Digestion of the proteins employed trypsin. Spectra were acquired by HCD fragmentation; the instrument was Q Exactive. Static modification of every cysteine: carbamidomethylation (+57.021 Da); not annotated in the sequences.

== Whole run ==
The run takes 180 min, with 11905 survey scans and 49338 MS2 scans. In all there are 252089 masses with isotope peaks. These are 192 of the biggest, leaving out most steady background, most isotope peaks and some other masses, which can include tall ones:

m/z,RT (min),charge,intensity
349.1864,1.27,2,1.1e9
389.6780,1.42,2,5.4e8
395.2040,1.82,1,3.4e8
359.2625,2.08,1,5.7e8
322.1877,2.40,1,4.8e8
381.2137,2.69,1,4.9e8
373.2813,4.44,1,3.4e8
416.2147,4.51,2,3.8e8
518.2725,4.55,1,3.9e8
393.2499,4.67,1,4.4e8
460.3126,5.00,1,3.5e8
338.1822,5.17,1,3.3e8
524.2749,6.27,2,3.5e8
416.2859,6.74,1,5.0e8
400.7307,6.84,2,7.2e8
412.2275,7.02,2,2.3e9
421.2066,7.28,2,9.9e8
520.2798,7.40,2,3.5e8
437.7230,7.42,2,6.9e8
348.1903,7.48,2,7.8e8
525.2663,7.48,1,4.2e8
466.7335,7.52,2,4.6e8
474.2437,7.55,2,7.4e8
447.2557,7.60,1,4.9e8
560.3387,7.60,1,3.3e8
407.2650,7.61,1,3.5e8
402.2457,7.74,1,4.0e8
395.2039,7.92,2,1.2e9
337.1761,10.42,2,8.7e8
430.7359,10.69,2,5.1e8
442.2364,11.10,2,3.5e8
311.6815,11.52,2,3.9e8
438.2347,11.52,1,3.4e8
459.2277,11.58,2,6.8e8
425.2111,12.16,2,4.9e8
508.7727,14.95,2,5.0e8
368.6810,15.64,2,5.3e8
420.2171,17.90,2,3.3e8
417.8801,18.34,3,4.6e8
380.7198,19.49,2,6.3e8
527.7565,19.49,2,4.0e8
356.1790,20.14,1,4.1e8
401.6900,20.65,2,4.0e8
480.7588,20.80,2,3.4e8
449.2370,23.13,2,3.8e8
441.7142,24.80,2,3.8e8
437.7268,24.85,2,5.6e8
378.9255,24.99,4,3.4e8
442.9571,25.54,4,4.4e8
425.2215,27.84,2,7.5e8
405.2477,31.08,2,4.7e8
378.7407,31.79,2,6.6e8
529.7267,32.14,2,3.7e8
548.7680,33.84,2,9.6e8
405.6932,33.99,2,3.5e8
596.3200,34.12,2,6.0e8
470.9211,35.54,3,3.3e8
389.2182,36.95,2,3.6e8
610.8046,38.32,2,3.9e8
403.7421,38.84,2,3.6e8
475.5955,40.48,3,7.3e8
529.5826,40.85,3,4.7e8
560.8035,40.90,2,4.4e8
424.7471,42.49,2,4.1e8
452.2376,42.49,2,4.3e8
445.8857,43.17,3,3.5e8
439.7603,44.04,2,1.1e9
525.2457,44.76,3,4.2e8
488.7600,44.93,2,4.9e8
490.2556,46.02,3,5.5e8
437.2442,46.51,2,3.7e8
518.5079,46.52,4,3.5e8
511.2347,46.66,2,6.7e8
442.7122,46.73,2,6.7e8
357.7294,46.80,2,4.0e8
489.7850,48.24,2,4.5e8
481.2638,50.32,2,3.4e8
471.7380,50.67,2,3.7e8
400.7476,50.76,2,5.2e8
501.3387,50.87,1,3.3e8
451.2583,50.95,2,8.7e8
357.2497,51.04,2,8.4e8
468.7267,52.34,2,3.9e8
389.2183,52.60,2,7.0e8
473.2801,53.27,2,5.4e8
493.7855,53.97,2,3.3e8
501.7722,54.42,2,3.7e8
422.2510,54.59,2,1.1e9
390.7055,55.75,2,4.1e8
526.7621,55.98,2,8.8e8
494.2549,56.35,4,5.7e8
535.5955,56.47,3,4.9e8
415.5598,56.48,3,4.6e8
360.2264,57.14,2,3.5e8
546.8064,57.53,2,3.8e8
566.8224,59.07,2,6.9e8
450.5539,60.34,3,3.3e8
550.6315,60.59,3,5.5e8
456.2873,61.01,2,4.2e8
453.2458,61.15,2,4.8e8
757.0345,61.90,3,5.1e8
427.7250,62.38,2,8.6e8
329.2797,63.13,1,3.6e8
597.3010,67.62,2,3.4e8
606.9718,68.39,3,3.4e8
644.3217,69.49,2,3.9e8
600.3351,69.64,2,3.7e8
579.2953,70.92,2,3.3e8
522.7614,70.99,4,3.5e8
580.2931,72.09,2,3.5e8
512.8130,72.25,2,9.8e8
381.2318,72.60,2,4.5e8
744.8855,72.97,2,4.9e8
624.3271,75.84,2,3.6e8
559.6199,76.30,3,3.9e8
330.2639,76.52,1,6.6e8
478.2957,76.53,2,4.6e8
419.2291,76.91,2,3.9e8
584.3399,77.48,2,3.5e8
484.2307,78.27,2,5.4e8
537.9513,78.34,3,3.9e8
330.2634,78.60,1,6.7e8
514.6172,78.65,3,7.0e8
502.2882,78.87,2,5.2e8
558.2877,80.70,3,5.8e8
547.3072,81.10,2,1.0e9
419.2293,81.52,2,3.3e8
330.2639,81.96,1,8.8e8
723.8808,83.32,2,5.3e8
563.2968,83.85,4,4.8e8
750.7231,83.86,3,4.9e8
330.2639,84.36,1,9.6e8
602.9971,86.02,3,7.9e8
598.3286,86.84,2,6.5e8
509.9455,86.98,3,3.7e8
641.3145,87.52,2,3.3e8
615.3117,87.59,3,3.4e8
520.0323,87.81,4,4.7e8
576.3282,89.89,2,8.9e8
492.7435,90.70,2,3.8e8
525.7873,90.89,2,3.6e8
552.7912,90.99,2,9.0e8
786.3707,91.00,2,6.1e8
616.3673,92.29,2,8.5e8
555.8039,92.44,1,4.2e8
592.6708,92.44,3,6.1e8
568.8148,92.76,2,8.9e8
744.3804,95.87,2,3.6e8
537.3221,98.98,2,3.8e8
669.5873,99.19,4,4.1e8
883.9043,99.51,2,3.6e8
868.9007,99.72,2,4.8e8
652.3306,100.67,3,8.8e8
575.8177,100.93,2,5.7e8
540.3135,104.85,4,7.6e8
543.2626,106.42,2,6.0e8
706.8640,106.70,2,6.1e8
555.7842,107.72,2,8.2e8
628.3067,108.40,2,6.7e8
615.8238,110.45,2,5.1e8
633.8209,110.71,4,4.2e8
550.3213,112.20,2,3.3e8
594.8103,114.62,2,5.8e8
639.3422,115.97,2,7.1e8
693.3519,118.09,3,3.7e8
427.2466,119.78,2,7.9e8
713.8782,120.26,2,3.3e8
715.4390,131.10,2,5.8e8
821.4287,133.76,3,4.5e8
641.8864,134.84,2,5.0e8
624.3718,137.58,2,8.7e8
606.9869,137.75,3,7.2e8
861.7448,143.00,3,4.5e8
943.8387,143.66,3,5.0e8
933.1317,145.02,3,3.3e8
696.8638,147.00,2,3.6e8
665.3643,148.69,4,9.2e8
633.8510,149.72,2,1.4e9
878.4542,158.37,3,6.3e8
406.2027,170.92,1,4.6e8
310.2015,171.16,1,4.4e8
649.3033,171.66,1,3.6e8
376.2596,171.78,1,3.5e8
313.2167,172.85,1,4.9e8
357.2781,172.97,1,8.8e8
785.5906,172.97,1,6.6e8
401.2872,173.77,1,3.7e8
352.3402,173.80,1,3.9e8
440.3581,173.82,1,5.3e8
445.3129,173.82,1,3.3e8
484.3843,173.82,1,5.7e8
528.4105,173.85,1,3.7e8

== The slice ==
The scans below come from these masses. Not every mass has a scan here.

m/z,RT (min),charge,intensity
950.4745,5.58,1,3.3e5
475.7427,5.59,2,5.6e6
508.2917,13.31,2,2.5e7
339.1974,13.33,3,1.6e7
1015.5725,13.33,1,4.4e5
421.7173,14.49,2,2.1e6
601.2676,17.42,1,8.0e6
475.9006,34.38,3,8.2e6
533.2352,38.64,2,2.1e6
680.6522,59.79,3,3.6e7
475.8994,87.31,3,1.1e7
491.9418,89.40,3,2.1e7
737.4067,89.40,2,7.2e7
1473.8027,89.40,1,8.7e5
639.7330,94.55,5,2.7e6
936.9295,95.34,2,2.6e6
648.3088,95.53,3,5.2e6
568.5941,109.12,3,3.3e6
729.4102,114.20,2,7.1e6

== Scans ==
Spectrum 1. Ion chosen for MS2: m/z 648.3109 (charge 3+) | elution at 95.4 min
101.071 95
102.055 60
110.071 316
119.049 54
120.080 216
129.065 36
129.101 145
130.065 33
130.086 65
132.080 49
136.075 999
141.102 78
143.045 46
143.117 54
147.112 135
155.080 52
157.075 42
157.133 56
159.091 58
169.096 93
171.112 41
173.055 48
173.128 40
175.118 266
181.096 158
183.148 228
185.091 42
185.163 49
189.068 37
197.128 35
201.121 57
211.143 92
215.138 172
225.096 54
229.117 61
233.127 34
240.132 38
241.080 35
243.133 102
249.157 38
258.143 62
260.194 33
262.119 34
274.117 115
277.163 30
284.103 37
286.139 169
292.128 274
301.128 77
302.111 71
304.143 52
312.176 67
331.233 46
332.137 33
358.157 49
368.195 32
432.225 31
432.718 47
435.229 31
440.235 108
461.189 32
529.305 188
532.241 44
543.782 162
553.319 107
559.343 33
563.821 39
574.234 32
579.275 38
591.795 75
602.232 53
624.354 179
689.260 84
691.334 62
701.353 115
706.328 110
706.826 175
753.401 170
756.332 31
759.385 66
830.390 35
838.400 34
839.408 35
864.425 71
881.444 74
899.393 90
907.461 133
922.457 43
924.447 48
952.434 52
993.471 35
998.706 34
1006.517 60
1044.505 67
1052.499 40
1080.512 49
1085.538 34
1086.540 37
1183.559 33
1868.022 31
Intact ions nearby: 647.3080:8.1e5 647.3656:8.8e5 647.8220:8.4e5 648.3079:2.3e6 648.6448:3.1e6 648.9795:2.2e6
Top hit: DWYHSPIYQEALQHR
Estimated confidence: 99%
Alternatives: n/a
Assignments: 101.071: Imm-Q; 102.055: Imm-E; 110.071: Imm-H; 136.075: Imm-Y; 159.091: Imm-W; 175.118: y1; 274.117: a2; 277.163: y4^2; 284.103: b2-H2O; 302.111: b2; 312.176: y2; 368.195: y6-H2O^2; 432.225: y7-H2O^2; 432.718: y7-NH3^2; 435.229: HSPI internal; 440.235: y3; 553.319: y4; 574.234: a4; 602.232: b4; 624.354: y5; 689.260: b5; 753.401: y6; 864.425: y7-NH3; 881.444: y7; 899.393: b7; 1044.505: y8

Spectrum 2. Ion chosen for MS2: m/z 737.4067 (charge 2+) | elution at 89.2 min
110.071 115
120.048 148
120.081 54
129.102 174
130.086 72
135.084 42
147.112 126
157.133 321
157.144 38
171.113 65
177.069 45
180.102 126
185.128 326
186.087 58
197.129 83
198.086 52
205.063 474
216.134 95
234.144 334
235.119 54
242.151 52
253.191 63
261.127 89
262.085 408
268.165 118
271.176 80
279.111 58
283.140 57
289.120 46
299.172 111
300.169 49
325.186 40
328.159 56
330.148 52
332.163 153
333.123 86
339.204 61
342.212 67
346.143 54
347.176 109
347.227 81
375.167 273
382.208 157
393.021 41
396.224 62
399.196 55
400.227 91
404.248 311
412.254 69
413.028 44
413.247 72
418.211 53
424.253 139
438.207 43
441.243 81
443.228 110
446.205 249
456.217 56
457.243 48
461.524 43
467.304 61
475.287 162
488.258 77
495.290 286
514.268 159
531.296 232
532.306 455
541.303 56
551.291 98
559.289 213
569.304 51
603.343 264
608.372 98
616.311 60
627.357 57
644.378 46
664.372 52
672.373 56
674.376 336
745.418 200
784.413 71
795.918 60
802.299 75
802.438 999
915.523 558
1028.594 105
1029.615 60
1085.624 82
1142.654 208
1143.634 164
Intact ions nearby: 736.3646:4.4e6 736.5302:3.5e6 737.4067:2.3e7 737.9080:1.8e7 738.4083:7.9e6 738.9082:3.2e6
Top hit: ALM(+15.99)GGLLGAAAGAGISK
Estimated confidence: 99%
Alternatives: n/a
Assignments: 129.102: y1-H2O; 130.086: y1-NH3; 147.112: y1; 157.133: a2; 171.113: GL internal; 177.069: M(+15.99)G-CO internal; 185.128: b2; 186.087: GAG internal; 205.063: M(+15.99)G internal; 216.134: y2-H2O; 234.144: y2; 242.151: LGA internal; 261.127: LM(+15.99) internal; 262.085: M(+15.99)GG internal; 268.165: b3-CH4SO; 299.172: GAGI internal; 325.186: b4-CH4SO; 332.163: b3; 347.227: y3; 375.167: LM(+15.99)GG internal; 382.208: b5-CH4SO; 404.248: y4; 418.211: a5; 446.205: b5; 475.287: y5; 495.290: b6-CH4SO; 531.296: a6; 532.306: y6; 559.289: b6; 603.343: y7; 608.372: b7-CH4SO; 644.378: a7; 672.373: b7; 674.376: y8; 745.418: y9; 802.438: y10; 915.523: y11; 1085.624: y13; 1142.654: y14

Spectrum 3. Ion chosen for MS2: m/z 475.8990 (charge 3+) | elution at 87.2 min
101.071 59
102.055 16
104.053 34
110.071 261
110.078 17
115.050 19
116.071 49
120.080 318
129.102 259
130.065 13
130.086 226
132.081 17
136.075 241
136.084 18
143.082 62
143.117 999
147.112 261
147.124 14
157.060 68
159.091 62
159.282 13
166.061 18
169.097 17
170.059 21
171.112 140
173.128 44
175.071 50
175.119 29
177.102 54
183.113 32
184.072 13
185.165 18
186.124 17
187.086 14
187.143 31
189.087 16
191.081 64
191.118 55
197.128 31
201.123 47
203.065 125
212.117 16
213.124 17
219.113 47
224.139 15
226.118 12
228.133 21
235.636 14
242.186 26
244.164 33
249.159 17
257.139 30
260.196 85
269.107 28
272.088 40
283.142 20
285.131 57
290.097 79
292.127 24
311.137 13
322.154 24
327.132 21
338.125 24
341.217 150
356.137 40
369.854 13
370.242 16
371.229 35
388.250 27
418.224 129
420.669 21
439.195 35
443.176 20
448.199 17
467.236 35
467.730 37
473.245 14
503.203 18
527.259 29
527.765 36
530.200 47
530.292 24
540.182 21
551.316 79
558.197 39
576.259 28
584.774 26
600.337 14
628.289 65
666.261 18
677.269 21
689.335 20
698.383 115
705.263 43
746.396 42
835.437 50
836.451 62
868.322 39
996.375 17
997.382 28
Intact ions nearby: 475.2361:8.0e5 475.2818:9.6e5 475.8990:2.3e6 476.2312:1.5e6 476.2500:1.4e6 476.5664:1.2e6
Top hit: GLSDSMHFYQLK
Estimated confidence: 99%
Alternatives: n/a
Assignments: 101.071: Imm-Q; 104.053: Imm-M; 110.071: Imm-H; 120.080: Imm-F; 129.102: y1-H2O; 130.086: y1-NH3; 136.075: Imm-Y; 143.117: a2; 147.112: y1; 171.112: b2; 173.128: LS-CO internal; 175.071: SD-CO internal; 183.113: LS-H2O internal; 201.123: LS internal; 203.065: SD internal; 242.186: y2-H2O; 257.139: HF-CO internal; 260.196: y2; 269.107: MH internal; 272.088: SDS-H2O internal; 283.142: FY-CO internal; 285.131: HF internal; 290.097: SDS internal; 292.127: YQ internal; 311.137: FY internal; 338.125: SMH-H2O internal; 356.137: SMH internal; 370.242: y3-H2O; 371.229: y3-NH3; 388.250: y3; 418.224: y6^2; 439.195: FYQ internal; 503.203: SMHF internal; 527.259: y8^2; 527.765: y8^2 13C; 551.316: y4; 576.259: y9-NH3^2; 584.774: y9^2; 628.289: y10^2; 698.383: y5; 835.437: y6

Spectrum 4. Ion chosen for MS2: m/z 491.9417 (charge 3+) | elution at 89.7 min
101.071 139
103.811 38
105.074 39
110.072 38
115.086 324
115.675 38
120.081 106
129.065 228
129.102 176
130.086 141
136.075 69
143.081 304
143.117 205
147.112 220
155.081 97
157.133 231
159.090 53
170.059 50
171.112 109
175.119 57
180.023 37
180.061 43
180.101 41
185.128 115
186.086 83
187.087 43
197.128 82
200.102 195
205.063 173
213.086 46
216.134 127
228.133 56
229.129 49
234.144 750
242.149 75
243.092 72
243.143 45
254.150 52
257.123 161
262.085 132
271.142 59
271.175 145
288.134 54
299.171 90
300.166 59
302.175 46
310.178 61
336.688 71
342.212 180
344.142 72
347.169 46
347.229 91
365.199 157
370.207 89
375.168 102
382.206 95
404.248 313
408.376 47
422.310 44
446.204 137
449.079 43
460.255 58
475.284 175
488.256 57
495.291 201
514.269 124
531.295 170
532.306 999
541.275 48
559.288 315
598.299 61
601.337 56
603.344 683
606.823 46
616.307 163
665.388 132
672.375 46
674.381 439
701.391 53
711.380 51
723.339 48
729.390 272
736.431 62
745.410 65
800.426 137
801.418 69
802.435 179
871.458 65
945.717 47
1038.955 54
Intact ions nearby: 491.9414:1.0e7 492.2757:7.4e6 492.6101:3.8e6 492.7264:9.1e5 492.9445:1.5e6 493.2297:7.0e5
Same neutral mass as scan 2, in a different charge state. Recurring here: that scan's y3, y4, y5, y6, y7, y8, y9 and y10.
Top hit: ALM(+15.99)GGLLGAAAGAGISK
Estimated confidence: 99%
Alternatives: n/a
Assignments: 101.071: GA-CO internal; 115.086: AA-CO internal; 129.065: GA internal; 129.102: y1-H2O; 130.086: y1-NH3; 143.081: AA internal; 143.117: GL-CO internal; 147.112: y1; 157.133: a2; 171.112: GL internal; 185.128: b2; 186.086: GAG internal; 200.102: GAA internal; 205.063: M(+15.99)G internal; 216.134: y2-H2O; 228.133: GGL internal; 234.144: y2; 242.149: LGA internal; 257.123: AGAG internal; 262.085: M(+15.99)GG internal; 299.171: GAGI internal; 302.175: y7^2; 347.229: y3; 375.168: LM(+15.99)GG internal; 382.206: b5-CH4SO; 404.248: y4; 446.204: b5; 475.284: y5; 495.291: b6-CH4SO; 531.295: a6; 532.306: y6; 541.275: b6-H2O; 559.288: b6; 603.344: y7; 672.375: b7; 674.381: y8; 711.380: b8-H2O; 729.390: b8; 736.431: b9-CH4SO; 745.410: y9; 800.426: b9; 802.435: y10; 871.458: b10

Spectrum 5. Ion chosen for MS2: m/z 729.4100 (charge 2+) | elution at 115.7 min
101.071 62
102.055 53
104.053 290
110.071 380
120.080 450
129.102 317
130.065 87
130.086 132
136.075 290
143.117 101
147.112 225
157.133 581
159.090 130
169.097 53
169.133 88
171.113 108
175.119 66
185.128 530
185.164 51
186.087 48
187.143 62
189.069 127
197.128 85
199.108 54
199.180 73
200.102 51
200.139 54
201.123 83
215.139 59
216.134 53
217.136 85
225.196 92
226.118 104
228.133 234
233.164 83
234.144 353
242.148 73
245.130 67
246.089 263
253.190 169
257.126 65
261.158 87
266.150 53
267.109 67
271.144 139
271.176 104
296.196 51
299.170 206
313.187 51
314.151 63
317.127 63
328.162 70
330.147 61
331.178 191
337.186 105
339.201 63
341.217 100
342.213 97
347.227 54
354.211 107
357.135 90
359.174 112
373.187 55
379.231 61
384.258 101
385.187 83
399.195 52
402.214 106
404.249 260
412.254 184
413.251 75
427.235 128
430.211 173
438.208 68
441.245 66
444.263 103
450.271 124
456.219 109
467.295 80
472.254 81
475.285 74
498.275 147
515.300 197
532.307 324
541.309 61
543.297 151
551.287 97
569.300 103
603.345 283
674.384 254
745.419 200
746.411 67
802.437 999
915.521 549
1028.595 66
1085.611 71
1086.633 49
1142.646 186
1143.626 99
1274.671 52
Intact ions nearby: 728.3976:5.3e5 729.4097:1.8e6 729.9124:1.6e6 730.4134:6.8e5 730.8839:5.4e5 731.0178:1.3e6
Relative to scan 2, the neutral mass is about 15.99 Da lighter. Shared peaks include scan 2's y5, y6, y7, y8, y9, y10, y11 and y14. Shifted by that mass: that scan's b5 to 430.211, b6 to 543.297.
Top hit: ALMGGLLGAAAGAGISK
Estimated confidence: 99%
Alternatives: n/a
Assignments: 104.053: Imm-M; 129.102: y1-H2O; 130.086: y1-NH3; 143.117: GL-CO internal; 147.112: y1; 157.133: a2; 171.113: GL internal; 185.128: b2; 186.087: GAG internal; 189.069: MG internal; 200.102: GAA internal; 201.123: IS internal; 216.134: y2-H2O; 217.136: LM-CO internal; 228.133: GGL internal; 234.144: y2; 242.148: LGA internal; 245.130: LM internal; 246.089: MGG internal; 257.126: AGAG internal; 299.170: GAGI internal; 313.187: LGAA internal; 341.217: GGLL internal; 347.227: y3; 359.174: LMGG internal; 373.187: b4; 402.214: a5; 404.249: y4; 430.211: b5; 475.285: y5; 515.300: a6; 532.307: y6; 543.297: b6; 603.345: y7; 674.384: y8; 745.419: y9; 802.437: y10; 915.521: y11; 1028.595: y12; 1142.646: y14

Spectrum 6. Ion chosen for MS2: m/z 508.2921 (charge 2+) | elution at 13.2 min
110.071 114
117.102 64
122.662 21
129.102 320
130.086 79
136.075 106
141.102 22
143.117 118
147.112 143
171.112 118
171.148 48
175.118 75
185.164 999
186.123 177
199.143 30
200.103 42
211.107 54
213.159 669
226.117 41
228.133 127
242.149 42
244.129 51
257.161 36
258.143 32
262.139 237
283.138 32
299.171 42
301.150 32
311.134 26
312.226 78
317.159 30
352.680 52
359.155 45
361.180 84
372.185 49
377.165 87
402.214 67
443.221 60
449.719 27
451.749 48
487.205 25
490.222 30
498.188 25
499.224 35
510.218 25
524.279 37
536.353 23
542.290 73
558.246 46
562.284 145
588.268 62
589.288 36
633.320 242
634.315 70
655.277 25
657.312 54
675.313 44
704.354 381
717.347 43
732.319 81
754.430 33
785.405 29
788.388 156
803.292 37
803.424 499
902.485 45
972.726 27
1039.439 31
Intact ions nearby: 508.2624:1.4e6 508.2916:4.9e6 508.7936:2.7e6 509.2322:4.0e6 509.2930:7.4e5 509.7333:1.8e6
Top hit: LVVAAGKDDK
Estimated confidence: 99%
Alternatives: n/a
Assignments: 129.102: y1-H2O; 130.086: y1-NH3; 143.117: VA-CO internal; 147.112: y1; 171.112: VA internal; 171.148: VV-CO internal; 185.164: a2; 186.123: GK internal; 199.143: VV internal; 200.103: AAG internal; 213.159: b2; 242.149: VAA internal; 244.129: y2-H2O; 257.161: AGK internal; 262.139: y2; 301.150: GKD internal; 312.226: b3; 317.159: y6^2; 352.680: y7^2; 359.155: y3-H2O; 372.185: AGKD internal; 377.165: y3; 402.214: y8^2; 451.749: y9^2; 562.284: y5; 633.320: y6; 704.354: y7; 785.405: y8-H2O; 803.424: y8; 902.485: y9
Likely interfering peptide: VQAQVEGER, charge 2, m/z 508.26; its peaks: 175.118: y1; 228.133: b2; 299.171: b3; 361.180: y3; 490.222: y4; 589.288: y5; 717.347: y6; 788.388: y7

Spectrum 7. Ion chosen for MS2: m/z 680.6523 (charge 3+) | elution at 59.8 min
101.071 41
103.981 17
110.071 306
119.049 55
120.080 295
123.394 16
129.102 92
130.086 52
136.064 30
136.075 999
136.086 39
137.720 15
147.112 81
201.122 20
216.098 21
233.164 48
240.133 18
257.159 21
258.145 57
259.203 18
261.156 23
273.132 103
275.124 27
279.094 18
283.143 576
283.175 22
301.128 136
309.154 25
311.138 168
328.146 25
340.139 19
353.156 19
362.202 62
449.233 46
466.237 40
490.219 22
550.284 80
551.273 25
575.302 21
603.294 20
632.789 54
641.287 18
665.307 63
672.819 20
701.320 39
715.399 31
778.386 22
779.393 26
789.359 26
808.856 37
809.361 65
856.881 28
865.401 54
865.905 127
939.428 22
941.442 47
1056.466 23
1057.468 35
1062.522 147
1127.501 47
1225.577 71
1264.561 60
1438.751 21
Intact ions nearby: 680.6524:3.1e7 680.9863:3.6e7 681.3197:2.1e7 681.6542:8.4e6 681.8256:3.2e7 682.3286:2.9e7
Top hit: no reliable match

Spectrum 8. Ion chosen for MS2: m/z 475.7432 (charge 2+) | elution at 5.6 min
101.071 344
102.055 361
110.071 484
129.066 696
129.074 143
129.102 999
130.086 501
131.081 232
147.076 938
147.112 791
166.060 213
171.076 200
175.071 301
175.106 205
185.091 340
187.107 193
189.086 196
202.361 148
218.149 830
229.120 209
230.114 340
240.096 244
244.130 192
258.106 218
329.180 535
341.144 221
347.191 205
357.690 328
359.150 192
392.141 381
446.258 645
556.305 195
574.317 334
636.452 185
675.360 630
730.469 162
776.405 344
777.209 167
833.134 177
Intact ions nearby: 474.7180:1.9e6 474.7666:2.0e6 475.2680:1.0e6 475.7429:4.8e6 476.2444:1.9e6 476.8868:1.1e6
Top hit: SSTTQVEAK
Estimated confidence: 99%
Alternatives: n/a
Assignments: 101.071: Imm-Q; 102.055: Imm-E; 129.102: y1-H2O; 130.086: y1-NH3; 147.076: a2; 147.112: y1; 171.076: ST-H2O internal; 175.071: b2; 189.086: ST internal; 218.149: y2; 230.114: TQ internal; 258.106: b3-H2O; 329.180: y3-H2O; 347.191: y3; 446.258: y4; 556.305: y5-H2O; 574.317: y5; 675.360: y6; 776.405: y7

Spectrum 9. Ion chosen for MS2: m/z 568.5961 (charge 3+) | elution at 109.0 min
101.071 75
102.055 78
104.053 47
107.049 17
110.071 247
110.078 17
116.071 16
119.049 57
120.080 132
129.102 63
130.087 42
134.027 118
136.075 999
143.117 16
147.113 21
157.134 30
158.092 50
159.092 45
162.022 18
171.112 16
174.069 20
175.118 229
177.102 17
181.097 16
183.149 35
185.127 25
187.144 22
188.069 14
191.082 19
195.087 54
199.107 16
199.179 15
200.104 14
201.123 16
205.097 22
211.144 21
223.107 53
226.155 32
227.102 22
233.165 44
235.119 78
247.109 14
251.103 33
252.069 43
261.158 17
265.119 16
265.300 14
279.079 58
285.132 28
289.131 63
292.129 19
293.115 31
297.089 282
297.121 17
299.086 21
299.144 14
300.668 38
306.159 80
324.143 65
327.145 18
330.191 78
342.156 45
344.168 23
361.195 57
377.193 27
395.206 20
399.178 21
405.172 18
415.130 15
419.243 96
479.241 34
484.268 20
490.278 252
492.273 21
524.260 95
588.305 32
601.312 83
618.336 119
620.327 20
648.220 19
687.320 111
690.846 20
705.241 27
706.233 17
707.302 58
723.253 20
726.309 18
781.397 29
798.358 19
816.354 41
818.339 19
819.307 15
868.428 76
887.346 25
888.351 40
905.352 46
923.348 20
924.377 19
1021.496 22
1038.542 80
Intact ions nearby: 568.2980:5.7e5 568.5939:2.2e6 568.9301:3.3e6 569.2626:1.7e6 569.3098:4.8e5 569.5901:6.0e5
Top hit: CYGFHGLSYQAIMR via the M+1 peak
Estimated confidence: 99%
Alternatives: n/a
Assignments: 101.071: Imm-Q; 104.053: Imm-M; 110.071: Imm-H; 120.080: Imm-F; 136.075: Imm-Y; 143.117: GL-CO internal; 157.134: AI-CO internal; 158.092: y1-NH3; 171.112: GL internal; 175.118: y1; 177.102: GF-CO internal; 185.127: AI internal; 195.087: HG internal; 200.104: QA internal; 201.123: LS internal; 205.097: GF internal; 223.107: SY-CO internal; 251.103: SY internal; 285.132: FH internal; 289.131: y2-NH3; 292.129: YQ internal; 306.159: y2; 342.156: GFH internal; 399.178: GFHG internal; 419.243: y3; 490.278: y4; 588.305: y10^2; 601.312: y5-NH3; 618.336: y5; 781.397: y6; 868.428: y7; 1021.496: y9-NH3; 1038.542: y9

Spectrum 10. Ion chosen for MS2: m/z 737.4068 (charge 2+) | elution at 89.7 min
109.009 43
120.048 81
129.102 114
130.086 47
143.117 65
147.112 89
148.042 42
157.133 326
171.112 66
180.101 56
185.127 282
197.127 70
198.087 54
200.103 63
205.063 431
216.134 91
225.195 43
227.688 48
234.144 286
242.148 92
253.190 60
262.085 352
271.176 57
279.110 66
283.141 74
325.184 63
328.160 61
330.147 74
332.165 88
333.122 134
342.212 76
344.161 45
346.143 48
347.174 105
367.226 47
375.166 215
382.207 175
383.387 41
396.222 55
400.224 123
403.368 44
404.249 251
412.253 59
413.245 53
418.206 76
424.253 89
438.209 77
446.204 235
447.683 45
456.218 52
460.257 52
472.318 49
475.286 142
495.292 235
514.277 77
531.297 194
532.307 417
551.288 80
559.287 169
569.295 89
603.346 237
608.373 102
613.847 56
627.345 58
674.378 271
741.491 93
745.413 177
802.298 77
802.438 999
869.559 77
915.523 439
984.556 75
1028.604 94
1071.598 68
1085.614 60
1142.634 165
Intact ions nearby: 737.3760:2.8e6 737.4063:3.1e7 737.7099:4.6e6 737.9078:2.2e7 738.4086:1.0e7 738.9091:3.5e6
Same precursor as scan 2. Recurring here: that scan's y6, y7, y8, y9, y10, y11, y13 and y14.
Top hit: ALM(+15.99)GGLLGAAAGAGISK
Estimated confidence: 99%
Alternatives: n/a
Assignments: 129.102: y1-H2O; 130.086: y1-NH3; 143.117: GL-CO internal; 147.112: y1; 157.133: a2; 171.112: GL internal; 185.127: b2; 200.103: GAA internal; 205.063: M(+15.99)G internal; 216.134: y2-H2O; 234.144: y2; 242.148: LGA internal; 262.085: M(+15.99)GG internal; 325.184: b4-CH4SO; 332.165: b3; 375.166: LM(+15.99)GG internal; 382.207: b5-CH4SO; 404.249: y4; 418.206: a5; 446.204: b5; 475.286: y5; 495.292: b6-CH4SO; 531.297: a6; 532.307: y6; 559.287: b6; 603.346: y7; 608.373: b7-CH4SO; 674.378: y8; 745.413: y9; 802.438: y10; 915.523: y11; 1028.604: y12; 1085.614: y13; 1142.634: y14

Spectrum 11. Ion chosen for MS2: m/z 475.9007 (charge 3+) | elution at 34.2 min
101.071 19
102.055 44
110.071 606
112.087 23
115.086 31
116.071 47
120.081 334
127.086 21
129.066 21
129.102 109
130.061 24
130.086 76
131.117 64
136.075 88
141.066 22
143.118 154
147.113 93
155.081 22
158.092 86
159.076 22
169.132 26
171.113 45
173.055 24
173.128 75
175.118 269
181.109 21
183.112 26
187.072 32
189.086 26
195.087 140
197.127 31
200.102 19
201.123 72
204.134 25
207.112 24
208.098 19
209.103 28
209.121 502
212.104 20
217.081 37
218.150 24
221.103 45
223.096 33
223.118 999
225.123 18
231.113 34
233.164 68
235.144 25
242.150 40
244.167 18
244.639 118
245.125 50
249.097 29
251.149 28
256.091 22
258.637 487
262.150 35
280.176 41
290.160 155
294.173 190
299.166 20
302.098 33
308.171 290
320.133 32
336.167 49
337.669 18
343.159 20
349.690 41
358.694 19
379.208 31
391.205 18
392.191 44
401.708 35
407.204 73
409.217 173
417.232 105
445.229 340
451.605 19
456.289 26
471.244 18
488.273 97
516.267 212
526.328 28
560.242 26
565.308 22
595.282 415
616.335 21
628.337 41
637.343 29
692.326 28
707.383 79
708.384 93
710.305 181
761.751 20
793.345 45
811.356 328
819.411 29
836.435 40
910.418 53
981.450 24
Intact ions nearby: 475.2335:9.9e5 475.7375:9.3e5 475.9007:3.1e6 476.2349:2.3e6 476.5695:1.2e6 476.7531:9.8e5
Top hit: HGLHAVTDGEFSR
Estimated confidence: 99%
Alternatives: n/a
Assignments: 102.055: Imm-E; 110.071: Imm-H; 112.087: Imm-R-NH3; 120.081: Imm-F; 143.118: GL-CO internal; 158.092: y1-NH3; 159.076: GE-CO internal; 171.113: GL internal; 173.055: DG internal; 173.128: VT-CO internal; 175.118: y1; 181.109: HA-CO internal; 183.112: VT-H2O internal; 187.072: GE internal; 189.086: TD-CO internal; 195.087: b2; 201.123: VT internal; 209.103: HA internal; 217.081: TD internal; 223.118: b4^2; 245.125: y2-NH3; 251.149: LH internal; 258.637: b5^2; 262.150: y2; 280.176: a3; 290.160: b3-H2O; 299.166: b6-H2O^2; 302.098: DGE internal; 308.171: b3; 349.690: b7-H2O^2; 358.694: b7^2; 379.208: GLHA internal; 391.205: y3-H2O; 392.191: y3-NH3; 407.204: b8-H2O^2; 409.217: y3; 417.232: a4; 445.229: b4; 488.273: a5; 516.267: b5; 595.282: y5; 710.305: y6; 793.345: y7-H2O; 811.356: y7; 910.418: y8

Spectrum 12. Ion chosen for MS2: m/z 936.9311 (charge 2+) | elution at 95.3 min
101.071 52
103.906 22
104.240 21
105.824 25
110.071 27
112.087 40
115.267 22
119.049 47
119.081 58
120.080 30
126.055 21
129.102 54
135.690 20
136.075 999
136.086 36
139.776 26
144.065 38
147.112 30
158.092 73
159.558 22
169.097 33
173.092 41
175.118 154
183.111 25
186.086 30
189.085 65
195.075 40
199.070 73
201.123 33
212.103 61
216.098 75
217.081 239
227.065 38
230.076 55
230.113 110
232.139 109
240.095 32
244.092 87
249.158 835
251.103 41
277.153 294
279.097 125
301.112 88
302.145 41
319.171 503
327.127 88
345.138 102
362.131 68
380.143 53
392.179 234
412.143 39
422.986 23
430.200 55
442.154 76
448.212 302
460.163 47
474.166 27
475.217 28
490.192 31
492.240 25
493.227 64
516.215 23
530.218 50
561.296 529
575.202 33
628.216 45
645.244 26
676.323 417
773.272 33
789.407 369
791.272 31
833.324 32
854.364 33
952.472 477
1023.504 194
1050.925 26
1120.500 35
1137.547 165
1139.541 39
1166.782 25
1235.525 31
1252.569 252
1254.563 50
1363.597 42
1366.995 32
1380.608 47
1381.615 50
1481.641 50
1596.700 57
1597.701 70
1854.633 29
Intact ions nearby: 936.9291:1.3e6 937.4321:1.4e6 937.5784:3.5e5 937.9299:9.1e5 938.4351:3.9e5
Top hit: LYDTQDNAYLDLESGR
Estimated confidence: 99%
Alternatives: n/a
Assignments: 101.071: Imm-Q; 112.087: Imm-R-NH3; 136.075: Imm-Y; 158.092: y1-NH3; 175.118: y1; 186.086: NA internal; 189.085: DT-CO internal; 199.070: DT-H2O internal; 212.103: TQ-H2O internal; 216.098: QD-CO internal; 217.081: DT internal; 230.076: DN internal; 230.113: TQ internal; 232.139: y2; 244.092: QD internal; 249.158: a2; 251.103: YD-CO internal; 277.153: b2; 279.097: YD internal; 301.112: DNA internal; 302.145: y3-NH3; 319.171: y3; 327.127: DTQ-H2O internal; 345.138: DTQ internal; 362.131: YDT-H2O internal; 380.143: YDT internal; 392.179: b3; 430.200: y4-H2O; 448.212: y4; 460.163: DTQD internal; 475.217: b4-H2O; 493.227: b4; 561.296: y5; 676.323: y6; 789.407: y7; 833.324: b7-NH3; 952.472: y8; 1023.504: y9; 1137.547: y10; 1252.569: y11; 1363.597: y12-NH3; 1596.700: y14; 1597.701: y14 13C

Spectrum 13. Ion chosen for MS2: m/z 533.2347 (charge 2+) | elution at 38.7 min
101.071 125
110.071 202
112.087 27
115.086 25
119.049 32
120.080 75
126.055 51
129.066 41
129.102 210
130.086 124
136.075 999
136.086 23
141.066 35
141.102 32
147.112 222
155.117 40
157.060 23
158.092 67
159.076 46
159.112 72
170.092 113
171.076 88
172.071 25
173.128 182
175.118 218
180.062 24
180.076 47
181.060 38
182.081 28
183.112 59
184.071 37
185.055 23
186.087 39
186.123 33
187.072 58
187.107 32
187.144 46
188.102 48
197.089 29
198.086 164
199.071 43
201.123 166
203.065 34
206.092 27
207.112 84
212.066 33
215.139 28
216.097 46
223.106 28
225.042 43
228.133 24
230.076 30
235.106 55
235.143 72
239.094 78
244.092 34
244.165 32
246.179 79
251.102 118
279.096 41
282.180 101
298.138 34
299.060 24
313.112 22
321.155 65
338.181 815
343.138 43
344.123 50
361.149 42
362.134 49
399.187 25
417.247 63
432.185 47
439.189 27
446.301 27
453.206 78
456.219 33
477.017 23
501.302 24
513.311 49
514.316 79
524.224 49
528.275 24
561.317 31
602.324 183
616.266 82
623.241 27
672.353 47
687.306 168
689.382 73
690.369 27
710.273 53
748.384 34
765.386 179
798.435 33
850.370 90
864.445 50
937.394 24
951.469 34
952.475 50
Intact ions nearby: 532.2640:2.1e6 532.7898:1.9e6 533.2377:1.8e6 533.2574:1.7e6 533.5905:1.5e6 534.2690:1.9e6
Top hit: QSYAYDYR
Estimated confidence: 99%
Alternatives: n/a
Assignments: 101.071: a1; 112.087: Imm-R-NH3; 136.075: Imm-Y; 158.092: y1-NH3; 175.118: y1; 188.102: a2; 198.086: b2-H2O; 199.071: b2-NH3; 207.112: YA-CO internal; 216.097: b2; 223.106: SY-CO internal; 235.106: YA internal; 251.102: SY internal; 279.096: YD internal; 321.155: y2-NH3; 338.181: y2; 361.149: b3-H2O; 362.134: b3-NH3; 432.185: b4-H2O; 453.206: y3; 524.224: parent-H2O^2; 616.266: y4; 687.306: y5; 710.273: b6-H2O; 850.370: y6; 937.394: y7

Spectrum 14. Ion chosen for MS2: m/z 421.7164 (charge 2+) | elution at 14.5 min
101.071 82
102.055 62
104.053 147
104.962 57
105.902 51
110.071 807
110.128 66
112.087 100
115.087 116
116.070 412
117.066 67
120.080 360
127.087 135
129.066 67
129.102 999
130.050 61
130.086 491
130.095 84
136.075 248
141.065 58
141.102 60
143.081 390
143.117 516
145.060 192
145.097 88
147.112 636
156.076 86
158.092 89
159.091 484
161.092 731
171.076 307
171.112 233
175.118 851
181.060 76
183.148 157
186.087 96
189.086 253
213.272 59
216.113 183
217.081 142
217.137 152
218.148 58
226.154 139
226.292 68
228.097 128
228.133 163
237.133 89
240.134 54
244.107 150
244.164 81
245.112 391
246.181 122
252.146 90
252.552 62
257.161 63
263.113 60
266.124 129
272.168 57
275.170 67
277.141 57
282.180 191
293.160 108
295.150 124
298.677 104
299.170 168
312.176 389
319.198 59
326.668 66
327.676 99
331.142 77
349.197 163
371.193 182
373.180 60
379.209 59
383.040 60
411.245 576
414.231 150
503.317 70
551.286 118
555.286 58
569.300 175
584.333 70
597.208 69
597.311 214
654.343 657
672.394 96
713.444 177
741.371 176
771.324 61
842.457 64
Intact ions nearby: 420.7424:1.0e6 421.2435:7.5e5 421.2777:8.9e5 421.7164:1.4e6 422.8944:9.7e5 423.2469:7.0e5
Top hit: TSGWVHR
Estimated confidence: 99%
Alternatives: n/a
Assignments: 110.071: Imm-H; 112.087: Imm-R-NH3; 158.092: y1-NH3; 159.091: Imm-W; 161.092: a2; 171.076: b2-H2O; 175.118: y1; 189.086: b2; 228.097: b3-H2O; 295.150: y2-NH3; 299.170: y4^2; 312.176: y2; 327.676: y5^2; 371.193: y6^2; 411.245: y3; 654.343: y5; 741.371: y6

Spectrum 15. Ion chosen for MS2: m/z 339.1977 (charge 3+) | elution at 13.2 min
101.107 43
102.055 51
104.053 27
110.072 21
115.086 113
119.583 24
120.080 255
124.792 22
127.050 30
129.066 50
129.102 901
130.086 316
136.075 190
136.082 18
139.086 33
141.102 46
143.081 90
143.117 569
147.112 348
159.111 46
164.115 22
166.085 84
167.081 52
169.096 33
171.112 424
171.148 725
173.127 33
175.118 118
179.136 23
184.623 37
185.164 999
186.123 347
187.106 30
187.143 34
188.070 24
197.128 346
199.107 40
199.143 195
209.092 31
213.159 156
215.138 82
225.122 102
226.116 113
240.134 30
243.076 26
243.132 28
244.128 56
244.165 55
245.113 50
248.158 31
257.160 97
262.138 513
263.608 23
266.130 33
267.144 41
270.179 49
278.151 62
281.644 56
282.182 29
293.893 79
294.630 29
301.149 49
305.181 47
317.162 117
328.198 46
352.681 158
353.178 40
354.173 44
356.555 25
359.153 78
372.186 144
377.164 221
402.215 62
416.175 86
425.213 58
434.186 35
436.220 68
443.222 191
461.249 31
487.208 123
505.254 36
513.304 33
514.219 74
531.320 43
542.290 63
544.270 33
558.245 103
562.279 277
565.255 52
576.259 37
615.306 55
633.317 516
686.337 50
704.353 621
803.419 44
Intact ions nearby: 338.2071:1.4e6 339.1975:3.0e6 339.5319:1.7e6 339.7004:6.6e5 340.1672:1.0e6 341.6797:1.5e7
The same neutral mass as scan 6, at another charge and at about the same time. The peaks in common include scan 6's y3, y5, y6, y6^2, y7, y7^2, y8 and y8^2.
Top hit: LVVAAGKDDK
Estimated confidence: 99%
Alternatives: n/a
Assignments: 101.107: Imm-K; 129.102: y1-H2O; 130.086: y1-NH3; 147.112: y1; 185.164: a2; 213.159: b2; 244.128: y2-H2O; 245.113: y2-NH3; 257.160: AGK internal; 262.138: y2; 270.179: VVA internal; 281.644: y5^2; 301.149: GKD internal; 317.162: y6^2; 328.198: AAGK internal; 352.681: y7^2; 359.153: y3-H2O; 372.186: AGKD internal; 377.164: y3; 402.215: y8^2; 416.175: GKDD internal; 505.254: y4; 544.270: y5-H2O; 562.279: y5; 615.306: y6-H2O; 633.317: y6; 686.337: y7-H2O; 704.353: y7; 803.419: y8

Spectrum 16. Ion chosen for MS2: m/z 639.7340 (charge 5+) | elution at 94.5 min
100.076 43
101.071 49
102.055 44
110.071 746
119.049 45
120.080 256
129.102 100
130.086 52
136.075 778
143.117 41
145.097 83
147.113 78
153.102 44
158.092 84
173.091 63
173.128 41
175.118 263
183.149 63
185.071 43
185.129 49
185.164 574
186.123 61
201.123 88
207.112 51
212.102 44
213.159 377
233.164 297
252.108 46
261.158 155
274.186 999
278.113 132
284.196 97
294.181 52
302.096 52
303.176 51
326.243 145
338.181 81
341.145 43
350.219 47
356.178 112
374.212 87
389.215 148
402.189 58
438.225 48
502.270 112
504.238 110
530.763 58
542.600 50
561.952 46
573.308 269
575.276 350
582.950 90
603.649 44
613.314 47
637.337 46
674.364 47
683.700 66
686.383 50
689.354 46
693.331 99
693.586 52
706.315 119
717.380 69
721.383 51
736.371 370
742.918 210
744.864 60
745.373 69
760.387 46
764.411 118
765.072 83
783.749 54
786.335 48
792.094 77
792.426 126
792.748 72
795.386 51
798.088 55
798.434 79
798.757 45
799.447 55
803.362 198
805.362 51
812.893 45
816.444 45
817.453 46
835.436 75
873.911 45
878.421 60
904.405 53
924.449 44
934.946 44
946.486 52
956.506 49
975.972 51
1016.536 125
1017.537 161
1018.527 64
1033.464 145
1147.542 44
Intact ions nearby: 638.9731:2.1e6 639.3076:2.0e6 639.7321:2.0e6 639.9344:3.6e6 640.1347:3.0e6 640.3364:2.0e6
Top hit: LVLVHGARPQIDANLAENHIETPMADDVR
Estimated confidence: 99%
Alternatives: n/a
Assignments: 101.071: Imm-Q; 102.055: Imm-E; 110.071: Imm-H; 158.092: y1-NH3; 175.118: y1; 185.129: LA internal; 185.164: a2; 213.159: b2; 252.108: NH internal; 274.186: y2; 302.096: ADD internal; 326.243: b3; 350.219: LVH internal; 389.215: y3; 402.189: y7^2; 504.238: y4; 575.276: y5; 683.700: b19^3; 706.315: y6; 742.918: b14^2; 764.411: b21^3; 786.335: y7-NH3; 798.088: b22^3; 799.447: b15^2; 803.362: y7; 878.421: y24^3; 904.405: y8; 956.506: b18^2; 1016.536: b19-NH3^2; 1033.464: y9

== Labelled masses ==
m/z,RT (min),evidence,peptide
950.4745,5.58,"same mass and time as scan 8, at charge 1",SSTTQVEAK
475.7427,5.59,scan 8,SSTTQVEAK
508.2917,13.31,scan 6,LVVAAGKDDK
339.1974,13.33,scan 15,LVVAAGKDDK
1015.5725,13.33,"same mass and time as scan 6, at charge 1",LVVAAGKDDK
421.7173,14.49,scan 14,TSGWVHR
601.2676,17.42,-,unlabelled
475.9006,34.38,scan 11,HGLHAVTDGEFSR
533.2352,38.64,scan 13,QSYAYDYR
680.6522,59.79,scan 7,unlabelled
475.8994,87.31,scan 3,GLSDSMHFYQLK
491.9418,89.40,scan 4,ALM(+15.99)GGLLGAAAGAGISK
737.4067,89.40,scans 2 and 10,ALM(+15.99)GGLLGAAAGAGISK
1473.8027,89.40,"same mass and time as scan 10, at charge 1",ALM(+15.99)GGLLGAAAGAGISK
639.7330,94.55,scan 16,LVLVHGARPQIDANLAENHIETPMADDVR
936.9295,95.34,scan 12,LYDTQDNAYLDLESGR
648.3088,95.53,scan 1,DWYHSPIYQEALQHR
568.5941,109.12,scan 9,CYGFHGLSYQAIMR via the M+1 peak
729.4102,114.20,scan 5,ALMGGLLGAAAGAGISK